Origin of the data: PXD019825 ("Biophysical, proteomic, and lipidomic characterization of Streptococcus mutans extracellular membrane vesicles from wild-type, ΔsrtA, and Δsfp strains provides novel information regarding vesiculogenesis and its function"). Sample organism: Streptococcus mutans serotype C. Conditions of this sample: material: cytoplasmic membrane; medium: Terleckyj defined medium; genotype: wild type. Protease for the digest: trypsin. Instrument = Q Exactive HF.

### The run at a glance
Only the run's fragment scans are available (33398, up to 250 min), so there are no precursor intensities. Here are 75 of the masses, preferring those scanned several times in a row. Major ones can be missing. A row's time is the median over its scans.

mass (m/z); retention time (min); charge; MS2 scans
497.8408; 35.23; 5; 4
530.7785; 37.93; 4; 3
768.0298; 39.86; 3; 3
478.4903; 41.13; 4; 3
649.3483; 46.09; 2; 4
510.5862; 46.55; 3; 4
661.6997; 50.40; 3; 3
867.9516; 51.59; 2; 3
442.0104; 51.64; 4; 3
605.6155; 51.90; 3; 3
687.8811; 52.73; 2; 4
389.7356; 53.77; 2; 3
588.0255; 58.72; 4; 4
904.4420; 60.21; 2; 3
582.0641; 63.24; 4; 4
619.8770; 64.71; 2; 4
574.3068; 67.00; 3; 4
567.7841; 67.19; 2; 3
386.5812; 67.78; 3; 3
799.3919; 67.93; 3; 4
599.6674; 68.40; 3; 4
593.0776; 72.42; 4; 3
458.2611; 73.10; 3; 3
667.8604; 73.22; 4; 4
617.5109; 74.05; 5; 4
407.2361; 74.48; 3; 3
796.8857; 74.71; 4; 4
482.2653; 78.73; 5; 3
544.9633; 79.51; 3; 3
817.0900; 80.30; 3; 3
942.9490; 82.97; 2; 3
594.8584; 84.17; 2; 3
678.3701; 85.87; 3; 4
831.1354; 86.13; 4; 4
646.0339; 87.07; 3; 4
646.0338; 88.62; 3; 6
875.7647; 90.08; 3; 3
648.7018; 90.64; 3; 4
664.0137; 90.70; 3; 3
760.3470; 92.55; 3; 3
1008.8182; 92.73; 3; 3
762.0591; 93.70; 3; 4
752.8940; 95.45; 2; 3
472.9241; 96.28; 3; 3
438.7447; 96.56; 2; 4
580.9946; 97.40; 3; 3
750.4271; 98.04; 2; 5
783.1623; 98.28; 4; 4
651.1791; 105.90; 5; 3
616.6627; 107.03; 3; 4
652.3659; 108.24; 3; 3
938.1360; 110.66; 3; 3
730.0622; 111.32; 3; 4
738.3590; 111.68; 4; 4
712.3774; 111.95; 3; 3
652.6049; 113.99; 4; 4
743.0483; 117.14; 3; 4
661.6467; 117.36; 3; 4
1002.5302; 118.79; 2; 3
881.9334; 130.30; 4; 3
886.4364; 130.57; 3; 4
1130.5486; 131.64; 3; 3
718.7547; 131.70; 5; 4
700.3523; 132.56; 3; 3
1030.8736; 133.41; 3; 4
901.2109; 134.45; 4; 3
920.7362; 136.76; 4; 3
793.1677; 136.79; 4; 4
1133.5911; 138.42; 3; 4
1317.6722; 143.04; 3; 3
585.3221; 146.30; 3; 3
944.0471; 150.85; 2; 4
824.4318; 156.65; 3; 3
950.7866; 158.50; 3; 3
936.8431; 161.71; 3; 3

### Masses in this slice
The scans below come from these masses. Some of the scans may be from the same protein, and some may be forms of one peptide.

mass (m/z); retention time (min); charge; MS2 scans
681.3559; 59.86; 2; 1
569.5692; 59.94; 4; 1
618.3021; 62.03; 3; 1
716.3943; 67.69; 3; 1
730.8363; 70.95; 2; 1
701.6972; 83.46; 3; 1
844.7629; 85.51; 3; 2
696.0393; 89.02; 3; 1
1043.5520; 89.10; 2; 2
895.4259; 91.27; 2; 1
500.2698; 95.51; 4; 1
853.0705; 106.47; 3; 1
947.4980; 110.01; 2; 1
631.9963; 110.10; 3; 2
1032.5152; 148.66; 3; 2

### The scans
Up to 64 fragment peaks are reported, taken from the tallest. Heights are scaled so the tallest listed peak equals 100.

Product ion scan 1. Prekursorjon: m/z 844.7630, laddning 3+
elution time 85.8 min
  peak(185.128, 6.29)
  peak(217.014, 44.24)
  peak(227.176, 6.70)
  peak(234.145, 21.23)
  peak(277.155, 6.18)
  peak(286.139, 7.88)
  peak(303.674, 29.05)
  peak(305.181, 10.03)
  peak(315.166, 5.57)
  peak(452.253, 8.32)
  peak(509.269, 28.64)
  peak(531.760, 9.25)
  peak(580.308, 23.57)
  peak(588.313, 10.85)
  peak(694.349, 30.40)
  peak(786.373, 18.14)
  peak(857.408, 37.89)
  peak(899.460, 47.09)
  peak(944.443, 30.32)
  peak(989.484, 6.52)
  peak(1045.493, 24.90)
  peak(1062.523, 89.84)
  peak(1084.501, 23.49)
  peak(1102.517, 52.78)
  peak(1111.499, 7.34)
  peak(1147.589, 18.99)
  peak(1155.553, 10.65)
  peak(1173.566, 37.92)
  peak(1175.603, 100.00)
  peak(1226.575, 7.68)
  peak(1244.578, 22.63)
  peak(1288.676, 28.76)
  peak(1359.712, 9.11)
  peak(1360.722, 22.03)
Matched peaks: y2 (234.145); y3 (305.181); y4 (452.253); y5 (509.269); y6 (580.308); y7 (694.349); y8 (857.408); y9 (944.443); y10 (1045.493); y11 (1102.517); y12 (1173.566); y13 (1244.578); b3 (315.166); b7 (786.373); b8 (899.460); b9 (1062.523); b9^2 (531.760); b10 (1175.603); b10^2 (588.313); b11 (1288.676); b12 (1359.712); y11-18 (1084.501); y12-18 (1155.553); y13-18 (1226.575); internal LA (185.128); internal IL (227.176); internal IY (277.155)
Proposed sequence: SVQEADRIYILAAGTSYNAGFASK
Certainty: 99%
Source protein: Glutamine--fructose-6-phosphate aminotransferase [isomerizing] (glmS, Q8DTY0)

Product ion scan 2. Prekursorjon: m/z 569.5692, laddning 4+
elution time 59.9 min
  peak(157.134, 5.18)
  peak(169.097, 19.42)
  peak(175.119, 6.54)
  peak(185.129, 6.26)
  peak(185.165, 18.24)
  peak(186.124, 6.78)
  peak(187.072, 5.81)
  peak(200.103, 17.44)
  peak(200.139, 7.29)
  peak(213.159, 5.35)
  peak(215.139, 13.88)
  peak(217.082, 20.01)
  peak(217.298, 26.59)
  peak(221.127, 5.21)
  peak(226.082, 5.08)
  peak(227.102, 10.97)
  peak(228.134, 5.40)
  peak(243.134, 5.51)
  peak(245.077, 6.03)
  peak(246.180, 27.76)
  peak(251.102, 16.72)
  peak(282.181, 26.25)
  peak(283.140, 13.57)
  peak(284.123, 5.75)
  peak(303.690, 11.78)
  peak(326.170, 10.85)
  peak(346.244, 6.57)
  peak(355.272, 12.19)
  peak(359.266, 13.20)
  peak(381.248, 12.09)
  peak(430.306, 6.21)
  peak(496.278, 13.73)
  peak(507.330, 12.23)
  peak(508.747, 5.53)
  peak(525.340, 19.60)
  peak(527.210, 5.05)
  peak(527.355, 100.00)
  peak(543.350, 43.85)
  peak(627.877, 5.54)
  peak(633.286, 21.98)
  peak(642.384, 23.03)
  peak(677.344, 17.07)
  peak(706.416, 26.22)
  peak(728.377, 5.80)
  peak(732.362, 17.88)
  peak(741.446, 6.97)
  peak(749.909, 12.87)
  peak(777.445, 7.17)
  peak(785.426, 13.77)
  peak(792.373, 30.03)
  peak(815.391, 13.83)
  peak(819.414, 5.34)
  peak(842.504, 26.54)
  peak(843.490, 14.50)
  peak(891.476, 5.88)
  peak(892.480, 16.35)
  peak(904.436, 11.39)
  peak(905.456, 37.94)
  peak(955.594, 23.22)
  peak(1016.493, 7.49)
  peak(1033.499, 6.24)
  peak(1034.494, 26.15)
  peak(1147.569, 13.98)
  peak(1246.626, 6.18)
Matched peaks: y2 (246.180); y3 (359.266); y4 (430.306); y5 (527.355); y6 (642.384); y7 (741.446); y8 (842.504); y9 (955.594); y12^2 (627.877); y14^2 (749.909); y15^2 (785.426); b3 (355.272); b5 (543.350); b6 (706.416); b7 (777.445); b8 (892.480); b5-18 (525.340); internal PAI (282.181); internal DPA (284.123); internal PAIV (381.248)
Proposed sequence: KLISTYADENGKLTVDPAIVK
Certainty: 99%
Source protein: Glutamine--fructose-6-phosphate aminotransferase [isomerizing] (glmS, Q8DTY0) (or a close relative)

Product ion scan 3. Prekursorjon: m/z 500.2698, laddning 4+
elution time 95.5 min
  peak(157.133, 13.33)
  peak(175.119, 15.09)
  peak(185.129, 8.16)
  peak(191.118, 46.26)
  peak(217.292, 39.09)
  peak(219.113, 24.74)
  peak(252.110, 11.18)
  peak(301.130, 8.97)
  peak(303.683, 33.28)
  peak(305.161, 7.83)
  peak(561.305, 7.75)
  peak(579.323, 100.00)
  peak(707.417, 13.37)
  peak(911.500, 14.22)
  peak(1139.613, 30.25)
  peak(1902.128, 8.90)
Matched peaks: y1 (175.119); y5 (579.323); y6 (707.417); y8 (911.500); y10 (1139.613); b2 (219.113); y2-17 (305.161); y5-18 (561.305); a2 (191.118); internal AI-28 (157.133); internal AI (185.129); internal NH (252.110); internal HY (301.130)
Proposed sequence: FAILNHYLDGFKGTVFR
Certainty: 90%
Source protein: Oligopeptidase (pepB, Q8DV61)

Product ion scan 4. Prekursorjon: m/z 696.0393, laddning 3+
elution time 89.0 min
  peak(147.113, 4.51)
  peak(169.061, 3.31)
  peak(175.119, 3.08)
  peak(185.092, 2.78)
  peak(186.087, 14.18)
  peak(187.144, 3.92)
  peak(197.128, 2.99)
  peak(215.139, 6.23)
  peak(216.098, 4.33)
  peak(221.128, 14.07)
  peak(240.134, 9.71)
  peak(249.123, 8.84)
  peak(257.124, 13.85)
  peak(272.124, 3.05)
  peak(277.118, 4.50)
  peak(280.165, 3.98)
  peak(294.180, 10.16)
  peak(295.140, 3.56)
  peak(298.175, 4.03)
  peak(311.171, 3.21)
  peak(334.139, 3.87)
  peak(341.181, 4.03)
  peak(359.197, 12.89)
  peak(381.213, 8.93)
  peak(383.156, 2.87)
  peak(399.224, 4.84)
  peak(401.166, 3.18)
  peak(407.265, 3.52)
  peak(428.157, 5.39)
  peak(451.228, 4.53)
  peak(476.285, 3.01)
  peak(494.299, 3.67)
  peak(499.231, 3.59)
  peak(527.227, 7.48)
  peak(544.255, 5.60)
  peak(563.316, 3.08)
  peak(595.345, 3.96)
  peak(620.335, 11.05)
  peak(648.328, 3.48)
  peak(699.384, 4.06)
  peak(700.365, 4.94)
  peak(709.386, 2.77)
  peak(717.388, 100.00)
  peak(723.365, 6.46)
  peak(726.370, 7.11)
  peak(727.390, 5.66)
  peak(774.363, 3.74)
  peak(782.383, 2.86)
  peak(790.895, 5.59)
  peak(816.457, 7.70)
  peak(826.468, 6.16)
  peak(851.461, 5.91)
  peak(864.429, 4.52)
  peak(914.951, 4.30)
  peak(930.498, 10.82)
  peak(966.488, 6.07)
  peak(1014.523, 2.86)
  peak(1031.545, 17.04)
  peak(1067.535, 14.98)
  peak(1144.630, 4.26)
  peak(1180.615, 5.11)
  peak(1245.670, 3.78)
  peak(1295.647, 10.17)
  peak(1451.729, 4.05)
Matched peaks: y1 (175.119); y4 (476.285); y5 (563.316); y6 (620.335); y7 (717.388); y7^2 (359.197); y8 (816.457); y9 (930.498); y10 (1031.545); y11 (1144.630); y12 (1245.670); b2 (186.087); b3 (257.124); b6 (544.255); y7-18 (699.384); y7-17 (700.365); y10-17 (1014.523); b2-17 (169.061); b5-17 (428.157); b6-17 (527.227); internal PS (185.092); internal LT-28 (187.144); internal VP (197.128); internal LT (215.139); internal TN (216.098); internal PSL-18 (280.165); internal PSL (298.175); internal NVP (311.171); internal GVPS (341.181); internal PSLT (399.224)
Proposed sequence: ANAMGVPSLTITNVPGSTLSR
Certainty: 99%
Source protein: Glutamine--fructose-6-phosphate aminotransferase [isomerizing] (glmS, Q8DTY0)
Probable co-eluting peptide: GSITFEGVDITDKSNDIFK (3+), giving y1 (147.113); y2 (294.180); y3 (407.265); y6 (723.365); y7 (851.461); y8 (966.488); y9 (1067.535); y10 (1180.615); y11 (1295.647); y13 (1451.729)

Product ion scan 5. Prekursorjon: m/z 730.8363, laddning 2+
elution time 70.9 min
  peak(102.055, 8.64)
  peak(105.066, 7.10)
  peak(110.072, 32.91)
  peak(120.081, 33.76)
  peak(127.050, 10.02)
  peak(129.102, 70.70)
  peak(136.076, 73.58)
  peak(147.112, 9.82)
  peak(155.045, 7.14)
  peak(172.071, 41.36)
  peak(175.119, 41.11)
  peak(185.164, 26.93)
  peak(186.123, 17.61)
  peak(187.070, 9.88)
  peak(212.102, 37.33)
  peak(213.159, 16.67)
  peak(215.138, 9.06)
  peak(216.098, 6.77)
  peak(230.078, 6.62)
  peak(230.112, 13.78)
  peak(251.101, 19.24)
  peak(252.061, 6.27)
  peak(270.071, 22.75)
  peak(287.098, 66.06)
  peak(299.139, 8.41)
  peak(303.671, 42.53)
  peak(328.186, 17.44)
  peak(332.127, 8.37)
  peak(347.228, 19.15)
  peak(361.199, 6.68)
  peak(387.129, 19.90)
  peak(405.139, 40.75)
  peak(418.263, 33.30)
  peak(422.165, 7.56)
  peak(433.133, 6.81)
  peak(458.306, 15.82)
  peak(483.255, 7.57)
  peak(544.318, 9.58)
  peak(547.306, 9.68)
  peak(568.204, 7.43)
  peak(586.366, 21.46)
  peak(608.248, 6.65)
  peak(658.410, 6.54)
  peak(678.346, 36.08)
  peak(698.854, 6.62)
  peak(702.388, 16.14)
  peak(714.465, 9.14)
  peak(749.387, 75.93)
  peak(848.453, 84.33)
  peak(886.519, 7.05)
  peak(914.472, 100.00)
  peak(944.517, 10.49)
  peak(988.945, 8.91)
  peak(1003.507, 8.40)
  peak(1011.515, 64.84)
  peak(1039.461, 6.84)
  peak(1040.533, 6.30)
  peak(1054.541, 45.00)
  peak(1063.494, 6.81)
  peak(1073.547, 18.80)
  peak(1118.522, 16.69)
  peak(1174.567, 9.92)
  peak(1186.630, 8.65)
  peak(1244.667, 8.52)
Matched peaks: y1 (147.112); y3 (347.228); y4 (418.263); y5 (547.306); y6 (678.346); y7 (749.387); y8 (848.453); y9 (1011.515); y10 (1174.567); b2 (172.071); b3 (287.098); y1-18 (129.102); b2-17 (155.045); b3-17 (270.071); b4-17 (433.133); internal AME (332.127); imm. E (102.055); imm. Y (136.076)
Proposed sequence: GNDYYVAMEASLK
Certainty: 90%
Source protein: Glutamine--fructose-6-phosphate aminotransferase [isomerizing] (glmS, Q8DTY0)

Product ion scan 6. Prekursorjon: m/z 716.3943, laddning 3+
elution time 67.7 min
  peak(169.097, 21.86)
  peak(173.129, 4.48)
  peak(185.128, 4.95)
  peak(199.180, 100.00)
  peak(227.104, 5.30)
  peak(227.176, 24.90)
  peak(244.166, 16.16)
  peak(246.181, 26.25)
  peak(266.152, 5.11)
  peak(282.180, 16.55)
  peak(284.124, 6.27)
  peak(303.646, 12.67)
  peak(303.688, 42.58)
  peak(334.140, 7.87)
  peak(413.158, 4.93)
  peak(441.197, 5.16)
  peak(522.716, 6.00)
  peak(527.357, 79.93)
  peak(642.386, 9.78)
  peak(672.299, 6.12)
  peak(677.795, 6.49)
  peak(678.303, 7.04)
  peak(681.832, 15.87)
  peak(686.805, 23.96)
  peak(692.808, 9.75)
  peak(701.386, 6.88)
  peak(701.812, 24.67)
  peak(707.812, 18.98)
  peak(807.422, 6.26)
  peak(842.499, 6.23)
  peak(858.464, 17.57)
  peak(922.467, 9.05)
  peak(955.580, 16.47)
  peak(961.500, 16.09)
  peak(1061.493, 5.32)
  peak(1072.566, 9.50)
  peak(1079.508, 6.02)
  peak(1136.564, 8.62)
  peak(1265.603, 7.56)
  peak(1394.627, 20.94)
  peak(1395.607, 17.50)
Compared with scan 2, the neutral mass is about 128.09 Da lighter. Shared peaks include scan 2's y2, y5, y6, y8 and y9.
Matched peaks: y2 (246.181); y5 (527.357); y6 (642.386); y8 (842.499); y9 (955.580); b2 (227.176); a2 (199.180); internal PAI (282.180); internal DPA (284.124)
Proposed sequence: LISTYADENGKLTVDPAIVK
Certainty: 90%
Source protein: Glutamine--fructose-6-phosphate aminotransferase [isomerizing] (glmS, Q8DTY0) (or a close relative)

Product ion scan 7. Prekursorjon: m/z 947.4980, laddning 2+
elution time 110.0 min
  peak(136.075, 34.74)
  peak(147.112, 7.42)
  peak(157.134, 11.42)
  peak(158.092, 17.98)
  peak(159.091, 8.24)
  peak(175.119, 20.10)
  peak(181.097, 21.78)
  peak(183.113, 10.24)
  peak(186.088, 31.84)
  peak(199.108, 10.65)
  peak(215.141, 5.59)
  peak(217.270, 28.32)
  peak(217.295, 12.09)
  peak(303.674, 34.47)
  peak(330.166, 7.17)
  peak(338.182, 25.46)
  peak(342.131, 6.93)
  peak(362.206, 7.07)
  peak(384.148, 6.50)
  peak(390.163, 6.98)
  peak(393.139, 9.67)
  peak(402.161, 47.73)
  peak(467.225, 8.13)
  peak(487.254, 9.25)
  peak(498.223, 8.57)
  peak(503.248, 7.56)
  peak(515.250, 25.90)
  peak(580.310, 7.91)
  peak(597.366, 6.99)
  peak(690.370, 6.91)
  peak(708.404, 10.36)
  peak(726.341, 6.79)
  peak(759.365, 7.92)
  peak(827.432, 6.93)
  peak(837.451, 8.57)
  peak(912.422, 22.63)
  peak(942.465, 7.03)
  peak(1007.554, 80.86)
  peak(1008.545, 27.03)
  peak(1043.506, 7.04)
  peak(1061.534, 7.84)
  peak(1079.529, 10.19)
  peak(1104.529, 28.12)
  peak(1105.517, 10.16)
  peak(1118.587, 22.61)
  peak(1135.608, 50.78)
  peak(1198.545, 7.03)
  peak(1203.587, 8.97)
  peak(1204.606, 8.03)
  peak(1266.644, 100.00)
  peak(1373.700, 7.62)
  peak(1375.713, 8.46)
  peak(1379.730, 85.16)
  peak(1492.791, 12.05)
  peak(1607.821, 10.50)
Matched peaks: y1 (175.119); y2 (338.182); y3 (467.225); y4 (580.310); y5 (708.404); y6 (837.451); y8 (1007.554); y9 (1135.608); y10 (1266.644); y11 (1379.730); y11^2 (690.370); y12 (1492.791); y13 (1607.821); b2 (186.088); b4 (402.161); b5 (515.250); b7 (759.365); y9-17 (1118.587); b4-18 (384.148); b5-17 (498.223); a2 (158.092); a5 (487.254); internal TDI (330.166); imm. Y (136.075)
Proposed sequence: NATDILMQGLEKLEYR
Certainty: 90%
Source protein: Glutamine--fructose-6-phosphate aminotransferase [isomerizing] (glmS, Q8DTY0)

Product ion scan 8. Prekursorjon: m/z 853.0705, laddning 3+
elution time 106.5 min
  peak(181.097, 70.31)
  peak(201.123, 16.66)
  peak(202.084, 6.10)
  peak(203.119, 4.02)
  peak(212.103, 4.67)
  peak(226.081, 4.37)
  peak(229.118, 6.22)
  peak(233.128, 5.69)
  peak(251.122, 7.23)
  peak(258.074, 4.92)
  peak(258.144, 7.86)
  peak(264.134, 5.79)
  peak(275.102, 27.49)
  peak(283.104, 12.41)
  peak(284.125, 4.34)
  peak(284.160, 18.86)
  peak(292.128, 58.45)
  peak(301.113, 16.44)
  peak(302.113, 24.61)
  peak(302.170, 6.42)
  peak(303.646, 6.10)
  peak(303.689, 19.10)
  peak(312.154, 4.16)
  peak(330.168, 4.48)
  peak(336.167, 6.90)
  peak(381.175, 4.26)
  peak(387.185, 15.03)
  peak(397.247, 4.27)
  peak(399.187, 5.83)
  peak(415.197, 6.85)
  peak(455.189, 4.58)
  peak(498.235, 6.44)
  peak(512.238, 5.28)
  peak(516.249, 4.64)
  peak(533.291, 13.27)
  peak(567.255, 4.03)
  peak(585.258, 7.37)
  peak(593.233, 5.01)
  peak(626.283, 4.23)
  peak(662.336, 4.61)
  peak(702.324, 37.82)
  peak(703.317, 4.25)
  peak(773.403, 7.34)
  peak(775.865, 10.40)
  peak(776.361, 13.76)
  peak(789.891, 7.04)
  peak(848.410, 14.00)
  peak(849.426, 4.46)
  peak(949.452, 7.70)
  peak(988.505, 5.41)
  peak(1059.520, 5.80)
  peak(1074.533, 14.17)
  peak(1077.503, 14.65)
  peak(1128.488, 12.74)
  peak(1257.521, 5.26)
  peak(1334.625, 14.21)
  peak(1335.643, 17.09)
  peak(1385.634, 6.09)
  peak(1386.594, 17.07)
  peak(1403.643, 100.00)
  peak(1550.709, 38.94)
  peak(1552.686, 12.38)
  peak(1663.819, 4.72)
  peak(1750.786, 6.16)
Matched peaks: y4 (533.291); y5 (662.336); y6 (848.410); y7 (949.452); y8 (1077.503); y11 (1403.643); y11^2 (702.324); y12 (1550.709); y12^2 (775.865); b2 (292.128); b4 (593.233); y2-18 (258.144); y3-18 (387.185); y8-18 (1059.520); y11-18 (1385.634); y11-17 (1386.594); b2-17 (275.102); a2 (264.134); internal SI (201.123); internal PN (212.103); internal DL (229.118); internal LTS-18 (284.160); internal WD (302.113); internal LTS (302.170); internal DLT-18 (312.154); internal DLT (330.168); internal WDL (415.197); internal PNDQ (455.189); y12^2 13C (776.361)
Proposed sequence: YQWDLTSIFPNDQTWEKEEK
Certainty: 99%
Source protein: Oligopeptidase (pepB, Q8DV61)

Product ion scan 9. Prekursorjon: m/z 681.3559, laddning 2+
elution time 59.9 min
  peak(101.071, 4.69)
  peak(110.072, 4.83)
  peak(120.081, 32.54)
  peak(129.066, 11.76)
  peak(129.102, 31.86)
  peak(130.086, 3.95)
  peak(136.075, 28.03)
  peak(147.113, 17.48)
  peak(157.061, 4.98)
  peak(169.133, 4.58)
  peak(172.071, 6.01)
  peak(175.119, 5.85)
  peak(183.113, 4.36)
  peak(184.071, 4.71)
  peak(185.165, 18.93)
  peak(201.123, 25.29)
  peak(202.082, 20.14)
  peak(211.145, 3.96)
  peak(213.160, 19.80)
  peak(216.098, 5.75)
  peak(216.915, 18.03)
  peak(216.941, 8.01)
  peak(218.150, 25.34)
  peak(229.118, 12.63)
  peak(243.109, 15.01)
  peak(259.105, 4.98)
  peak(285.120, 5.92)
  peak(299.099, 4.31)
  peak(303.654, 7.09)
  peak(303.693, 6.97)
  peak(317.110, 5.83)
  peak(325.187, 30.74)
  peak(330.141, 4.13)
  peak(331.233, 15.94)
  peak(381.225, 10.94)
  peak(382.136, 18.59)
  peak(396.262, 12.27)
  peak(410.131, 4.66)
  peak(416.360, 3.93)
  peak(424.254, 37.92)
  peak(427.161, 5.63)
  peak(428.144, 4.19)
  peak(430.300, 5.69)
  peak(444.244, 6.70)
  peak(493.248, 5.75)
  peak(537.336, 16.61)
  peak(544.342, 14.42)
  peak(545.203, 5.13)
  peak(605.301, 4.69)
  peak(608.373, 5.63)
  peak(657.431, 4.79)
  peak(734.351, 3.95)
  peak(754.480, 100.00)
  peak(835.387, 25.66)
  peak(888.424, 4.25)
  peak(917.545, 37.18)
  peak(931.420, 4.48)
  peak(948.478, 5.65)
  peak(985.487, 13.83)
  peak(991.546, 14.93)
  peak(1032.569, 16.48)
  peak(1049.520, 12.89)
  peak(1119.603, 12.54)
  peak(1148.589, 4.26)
Matched peaks: y1 (147.113); y2 (218.150); y3 (331.233); y4 (430.300); y5 (544.342); y6 (657.431); y7 (754.480); y8 (917.545); y9 (1032.569); y10 (1119.603); b2 (129.066); b3 (243.109); b4 (330.141); y1-18 (129.102); y1-17 (130.086); y2-17 (201.123); b5-18 (427.161); b5-17 (428.144); a2 (101.071); internal GN (172.071); internal NS-18 (184.071); internal VI-28 (185.165); internal NS (202.082); internal PL (211.145); internal VI (213.160); internal GNS (259.105); internal NSD-18 (299.099); internal NSD (317.110); internal PLN (325.187); internal PLNV (424.254); internal PLNVI (537.336); internal PLNVIA (608.373); imm. Y (136.075)
Proposed sequence: AGNSDYPLNVIAK
Certainty: 99%
Source protein: Oligopeptidase (pepB, Q8DV61)

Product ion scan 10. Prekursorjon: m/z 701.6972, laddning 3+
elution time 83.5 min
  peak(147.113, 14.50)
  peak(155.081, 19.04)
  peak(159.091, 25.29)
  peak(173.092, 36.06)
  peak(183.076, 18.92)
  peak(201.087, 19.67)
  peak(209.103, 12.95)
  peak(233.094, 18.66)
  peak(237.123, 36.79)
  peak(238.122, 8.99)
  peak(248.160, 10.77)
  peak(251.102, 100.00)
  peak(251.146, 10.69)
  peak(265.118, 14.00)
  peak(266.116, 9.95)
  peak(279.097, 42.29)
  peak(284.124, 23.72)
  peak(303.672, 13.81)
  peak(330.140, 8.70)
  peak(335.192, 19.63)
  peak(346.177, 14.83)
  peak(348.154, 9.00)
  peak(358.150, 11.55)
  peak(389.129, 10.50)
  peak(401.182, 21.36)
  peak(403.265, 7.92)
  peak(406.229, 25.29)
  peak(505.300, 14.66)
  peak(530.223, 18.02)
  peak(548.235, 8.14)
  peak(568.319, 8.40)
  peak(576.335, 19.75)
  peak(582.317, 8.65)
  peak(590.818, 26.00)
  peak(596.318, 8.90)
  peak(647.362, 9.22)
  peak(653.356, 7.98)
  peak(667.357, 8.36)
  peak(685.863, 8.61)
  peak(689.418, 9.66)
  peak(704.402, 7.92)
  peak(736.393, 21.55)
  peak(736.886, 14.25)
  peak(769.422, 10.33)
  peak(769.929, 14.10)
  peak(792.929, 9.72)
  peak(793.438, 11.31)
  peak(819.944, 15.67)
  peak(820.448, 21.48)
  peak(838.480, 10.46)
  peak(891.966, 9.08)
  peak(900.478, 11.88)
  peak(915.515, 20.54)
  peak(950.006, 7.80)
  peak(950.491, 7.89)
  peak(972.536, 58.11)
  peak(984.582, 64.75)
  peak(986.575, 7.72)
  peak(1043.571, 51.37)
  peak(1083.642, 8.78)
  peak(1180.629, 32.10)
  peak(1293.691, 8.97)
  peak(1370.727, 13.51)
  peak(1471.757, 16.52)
Matched peaks: y1 (147.113); y2 (248.160); y3 (335.192); y4 (406.229); y5 (505.300); y6 (576.335); y7 (689.418); y9 (915.515); y10 (972.536); y11 (1043.571); y12 (1180.629); y12^2 (590.818); y13^2 (647.362); y15^2 (769.422); y16^2 (819.944); b2 (201.087); b2-18 (183.076); b3-18 (284.124); b5-18 (548.235); a2 (173.092); internal TML (346.177); y15^2 13C (769.929); y16^2 13C (820.448)
Proposed sequence: EATYTMLLHAGPEIAVASTK
Certainty: 99%
Source protein: Glutamine--fructose-6-phosphate aminotransferase [isomerizing] (glmS, Q8DTY0)
Probable co-eluting peptide: DYISANGWVNTLTGDDVPKQVEAGKK (4+), giving b2 (279.097); y4 (403.265); y9 (984.582); y10 (1083.642); y13 (1370.727)

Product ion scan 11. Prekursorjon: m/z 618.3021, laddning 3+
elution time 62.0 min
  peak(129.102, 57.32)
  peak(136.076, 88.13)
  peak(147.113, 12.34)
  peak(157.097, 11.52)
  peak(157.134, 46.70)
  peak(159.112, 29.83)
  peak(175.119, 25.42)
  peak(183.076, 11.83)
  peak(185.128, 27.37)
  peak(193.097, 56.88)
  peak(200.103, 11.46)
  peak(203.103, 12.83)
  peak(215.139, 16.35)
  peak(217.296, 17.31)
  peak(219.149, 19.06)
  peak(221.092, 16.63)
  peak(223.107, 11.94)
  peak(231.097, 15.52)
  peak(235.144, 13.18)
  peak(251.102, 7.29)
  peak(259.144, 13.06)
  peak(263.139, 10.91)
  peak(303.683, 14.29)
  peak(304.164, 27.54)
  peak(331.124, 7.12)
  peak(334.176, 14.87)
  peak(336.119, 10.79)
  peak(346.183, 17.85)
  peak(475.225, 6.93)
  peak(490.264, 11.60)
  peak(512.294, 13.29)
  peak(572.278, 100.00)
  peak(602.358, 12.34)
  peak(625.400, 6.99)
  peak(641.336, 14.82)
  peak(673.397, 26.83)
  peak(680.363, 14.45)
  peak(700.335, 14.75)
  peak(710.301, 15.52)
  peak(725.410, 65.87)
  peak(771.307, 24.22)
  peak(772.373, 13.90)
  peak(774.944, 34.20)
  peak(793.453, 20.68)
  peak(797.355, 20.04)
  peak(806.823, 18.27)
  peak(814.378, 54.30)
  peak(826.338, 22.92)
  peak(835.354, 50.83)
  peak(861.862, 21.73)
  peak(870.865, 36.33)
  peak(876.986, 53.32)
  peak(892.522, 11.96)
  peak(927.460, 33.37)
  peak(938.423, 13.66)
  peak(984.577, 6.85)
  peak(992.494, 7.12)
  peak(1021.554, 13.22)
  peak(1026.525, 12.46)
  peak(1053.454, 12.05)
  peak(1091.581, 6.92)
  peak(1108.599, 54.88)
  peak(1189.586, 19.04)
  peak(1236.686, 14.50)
Matched peaks: y1 (175.119); y3 (346.183); y4 (475.225); y5 (572.278); y6 (700.335); y7 (814.378); y8 (927.460); y9 (1026.525); y10 (1189.586); b2 (221.092); b3 (336.119); y7-17 (797.355); a2 (193.097); internal DSAG (331.124); internal GIY (334.176); internal YVIN (490.264); imm. Y (136.076)
Proposed sequence: GYDSAGIYVINQPENGR
Certainty: 90%
Source protein: Glutamine--fructose-6-phosphate aminotransferase [isomerizing] (glmS, Q8DTY0)

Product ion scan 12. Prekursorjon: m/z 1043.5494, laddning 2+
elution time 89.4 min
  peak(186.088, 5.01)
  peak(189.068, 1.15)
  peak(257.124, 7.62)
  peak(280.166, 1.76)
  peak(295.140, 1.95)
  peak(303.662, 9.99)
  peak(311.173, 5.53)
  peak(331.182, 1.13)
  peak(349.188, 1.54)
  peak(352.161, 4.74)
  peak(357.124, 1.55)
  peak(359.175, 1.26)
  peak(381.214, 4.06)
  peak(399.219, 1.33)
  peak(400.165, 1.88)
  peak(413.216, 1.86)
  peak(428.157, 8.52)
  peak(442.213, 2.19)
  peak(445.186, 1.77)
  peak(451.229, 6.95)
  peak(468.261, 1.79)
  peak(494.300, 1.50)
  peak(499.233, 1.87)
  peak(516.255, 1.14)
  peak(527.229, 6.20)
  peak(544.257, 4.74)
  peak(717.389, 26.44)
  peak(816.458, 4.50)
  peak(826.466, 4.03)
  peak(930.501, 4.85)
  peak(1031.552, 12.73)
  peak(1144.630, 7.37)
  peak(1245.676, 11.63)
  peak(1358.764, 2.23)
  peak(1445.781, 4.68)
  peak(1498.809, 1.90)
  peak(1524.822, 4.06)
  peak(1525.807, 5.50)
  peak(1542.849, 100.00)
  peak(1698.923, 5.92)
The same neutral mass as scan 4, in a different charge state and at about the same time. Shared peaks include scan 4's b3, b6, y7, y8, y9, y10, y11 and y12.
Matched peaks: y7 (717.389); y8 (816.458); y9 (930.501); y10 (1031.552); y11 (1144.630); y12 (1245.676); y13 (1358.764); y14 (1445.781); y15 (1542.849); y17 (1698.923); b2 (186.088); b3 (257.124); b5 (445.186); b6 (544.257); y15-18 (1524.822); y15-17 (1525.807); b5-17 (428.157); b6-17 (527.229); internal MG (189.068); internal NVP (311.173); internal AMGV (359.175)
Proposed sequence: ANAMGVPSLTITNVPGSTLSR
Certainty: 99%
Source protein: Glutamine--fructose-6-phosphate aminotransferase [isomerizing] (glmS, Q8DTY0)

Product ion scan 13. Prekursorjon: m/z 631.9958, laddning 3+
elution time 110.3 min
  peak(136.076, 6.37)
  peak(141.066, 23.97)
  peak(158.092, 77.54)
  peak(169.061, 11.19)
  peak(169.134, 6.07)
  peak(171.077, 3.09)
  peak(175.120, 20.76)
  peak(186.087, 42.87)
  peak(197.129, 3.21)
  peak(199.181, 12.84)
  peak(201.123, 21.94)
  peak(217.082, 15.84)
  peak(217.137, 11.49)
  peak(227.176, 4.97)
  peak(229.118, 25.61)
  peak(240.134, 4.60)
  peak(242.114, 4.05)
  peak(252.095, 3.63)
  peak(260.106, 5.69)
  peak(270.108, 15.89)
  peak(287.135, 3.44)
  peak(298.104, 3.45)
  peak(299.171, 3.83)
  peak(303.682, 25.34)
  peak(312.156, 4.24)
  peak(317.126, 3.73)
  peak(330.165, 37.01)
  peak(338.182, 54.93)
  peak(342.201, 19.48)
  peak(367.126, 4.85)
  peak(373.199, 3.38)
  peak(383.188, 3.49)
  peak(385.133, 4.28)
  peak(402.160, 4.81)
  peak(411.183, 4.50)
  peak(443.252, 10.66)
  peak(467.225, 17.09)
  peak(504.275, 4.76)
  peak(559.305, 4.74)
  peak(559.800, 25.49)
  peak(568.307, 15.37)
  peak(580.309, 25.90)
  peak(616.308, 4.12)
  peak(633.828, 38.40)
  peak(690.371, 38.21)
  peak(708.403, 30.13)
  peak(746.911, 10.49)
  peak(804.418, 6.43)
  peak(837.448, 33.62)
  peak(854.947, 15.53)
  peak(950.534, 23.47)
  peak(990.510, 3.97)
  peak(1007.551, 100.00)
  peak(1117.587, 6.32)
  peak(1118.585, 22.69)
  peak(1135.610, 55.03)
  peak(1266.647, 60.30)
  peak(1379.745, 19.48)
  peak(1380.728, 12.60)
Same neutral mass as scan 7, in a different charge state and at about the same time. Shared peaks include that scan's y4, y5, y6, y8, y9, y10, y11 and y11^2.
Matched peaks: y1 (175.120); y2 (338.182); y3 (467.225); y4 (580.309); y5 (708.403); y6 (837.448); y7 (950.534); y8 (1007.551); y8^2 (504.275); y9 (1135.610); y9^2 (568.307); y10 (1266.647); y10^2 (633.828); y11 (1379.745); y11^2 (690.371); y12^2 (746.911); y13^2 (804.418); y14^2 (854.947); b2 (186.087); b3 (287.135); b4 (402.160); y9-18 (1117.587); y9-17 (1118.585); y9-18^2 (559.305); y9-17^2 (559.800); b2-17 (169.061); b3-17 (270.108); b4-17 (385.133); a2 (158.092); internal IL-28 (199.181); internal DI-28 (201.123); internal TD (217.082); internal IL (227.176); internal DI (229.118); internal MQ (260.106); internal QGL (299.171); internal TDI-18 (312.156); internal MQG (317.126); internal TDI (330.165); internal DIL (342.201); internal TDIL (443.252); imm. Y (136.076)
Proposed sequence: NATDILMQGLEKLEYR
Certainty: 99%
Source protein: Glutamine--fructose-6-phosphate aminotransferase [isomerizing] (glmS, Q8DTY0)

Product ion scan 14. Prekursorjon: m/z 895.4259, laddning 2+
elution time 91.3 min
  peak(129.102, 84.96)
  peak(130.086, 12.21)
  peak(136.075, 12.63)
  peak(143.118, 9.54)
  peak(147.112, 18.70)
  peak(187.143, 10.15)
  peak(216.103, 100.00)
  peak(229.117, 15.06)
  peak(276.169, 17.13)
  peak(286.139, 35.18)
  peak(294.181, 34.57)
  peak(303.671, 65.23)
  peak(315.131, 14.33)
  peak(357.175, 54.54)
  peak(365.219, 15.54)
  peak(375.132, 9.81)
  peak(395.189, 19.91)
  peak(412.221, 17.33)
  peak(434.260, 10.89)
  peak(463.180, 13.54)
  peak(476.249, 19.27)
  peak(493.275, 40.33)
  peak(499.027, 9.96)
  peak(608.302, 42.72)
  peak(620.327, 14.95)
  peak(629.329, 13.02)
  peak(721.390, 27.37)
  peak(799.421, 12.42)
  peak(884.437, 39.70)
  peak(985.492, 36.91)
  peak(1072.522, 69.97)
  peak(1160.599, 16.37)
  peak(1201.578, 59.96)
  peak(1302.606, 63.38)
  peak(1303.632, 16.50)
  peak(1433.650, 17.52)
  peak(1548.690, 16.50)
Matched peaks: y1 (147.112); y2 (294.181); y3 (365.219); y4 (493.275); y5 (608.302); y6 (721.390); y7 (884.437); y8 (985.492); y9 (1072.522); y10 (1201.578); y11 (1302.606); y12 (1433.650); y13 (1548.690); b4 (357.175); y1-18 (129.102); y1-17 (130.086); y2-18 (276.169); y4-17 (476.249); internal LD (229.117); internal GLD (286.139); internal DQA (315.131); imm. Y (136.075)
Proposed sequence: AGLDMTESTYIDQAFK
Certainty: 45%
Close rivals: AGLDMTESTYLDQAFK, 45%
These differ only by I and L, which have the same mass.
Source protein: Oligopeptidase (pepB, Q8DV61)

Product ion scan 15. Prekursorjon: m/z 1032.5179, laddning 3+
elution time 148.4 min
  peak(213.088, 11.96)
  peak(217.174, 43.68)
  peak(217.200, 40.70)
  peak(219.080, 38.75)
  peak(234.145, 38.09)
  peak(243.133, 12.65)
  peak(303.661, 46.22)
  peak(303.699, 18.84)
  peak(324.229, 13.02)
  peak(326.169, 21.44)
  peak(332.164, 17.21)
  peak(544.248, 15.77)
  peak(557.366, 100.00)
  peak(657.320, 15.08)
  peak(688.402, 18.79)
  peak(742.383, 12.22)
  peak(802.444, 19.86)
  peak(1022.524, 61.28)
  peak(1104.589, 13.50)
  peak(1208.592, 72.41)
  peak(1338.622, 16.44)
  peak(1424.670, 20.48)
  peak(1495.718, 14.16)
Matched peaks: y2 (234.145); y5 (557.366); y6 (688.402); y7 (802.444); y9 (1022.524); y10 (1208.592); y12 (1424.670); y13 (1495.718); b2 (219.080); b3 (332.164); b5-18 (544.248); b6-18 (657.320); internal IE (243.133); internal PLL (324.229); internal PVE (326.169)
Proposed sequence: SMIETLTDTPVELGIASEWGYNMPLLSK
Certainty: 90%
Source protein: Glutamine--fructose-6-phosphate aminotransferase [isomerizing] (glmS, Q8DTY0)

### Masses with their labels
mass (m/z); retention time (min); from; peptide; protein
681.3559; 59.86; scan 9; AGNSDYPLNVIAK; pepB
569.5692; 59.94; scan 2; KLISTYADENGKLTVDPAIVK; glmS (or a close relative)
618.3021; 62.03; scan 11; GYDSAGIYVINQPENGR; glmS
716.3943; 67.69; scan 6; LISTYADENGKLTVDPAIVK; glmS (or a close relative)
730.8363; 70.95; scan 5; GNDYYVAMEASLK; glmS
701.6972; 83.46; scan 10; EATYTMLLHAGPEIAVASTK; glmS
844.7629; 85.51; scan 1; SVQEADRIYILAAGTSYNAGFASK; glmS
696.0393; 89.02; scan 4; ANAMGVPSLTITNVPGSTLSR; glmS
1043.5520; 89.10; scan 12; ANAMGVPSLTITNVPGSTLSR; glmS
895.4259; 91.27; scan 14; AGLDMTESTYIDQAFK (I or L uncertain); pepB
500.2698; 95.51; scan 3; FAILNHYLDGFKGTVFR; pepB
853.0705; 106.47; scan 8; YQWDLTSIFPNDQTWEKEEK; pepB
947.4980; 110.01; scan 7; NATDILMQGLEKLEYR; glmS
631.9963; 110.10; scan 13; NATDILMQGLEKLEYR; glmS
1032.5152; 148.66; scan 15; SMIETLTDTPVELGIASEWGYNMPLLSK; glmS

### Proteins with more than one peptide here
- Scans 1, 2, 4, 5, 6, 7, 10, 11, 12, 13 and 15: 9 peptides of Glutamine--fructose-6-phosphate aminotransferase [isomerizing] (glmS, Q8DTY0). These scans cover residues 12-44, 266-338, 361-401 and 472-484 of its 604 residues. 2 of the peptides could also come from a close relative.
- Scans 3, 8, 9 and 14: 4 peptides of Oligopeptidase (pepB, Q8DV61). These scans cover residues 12-31, 439-455 and 553-581 of its 599 residues.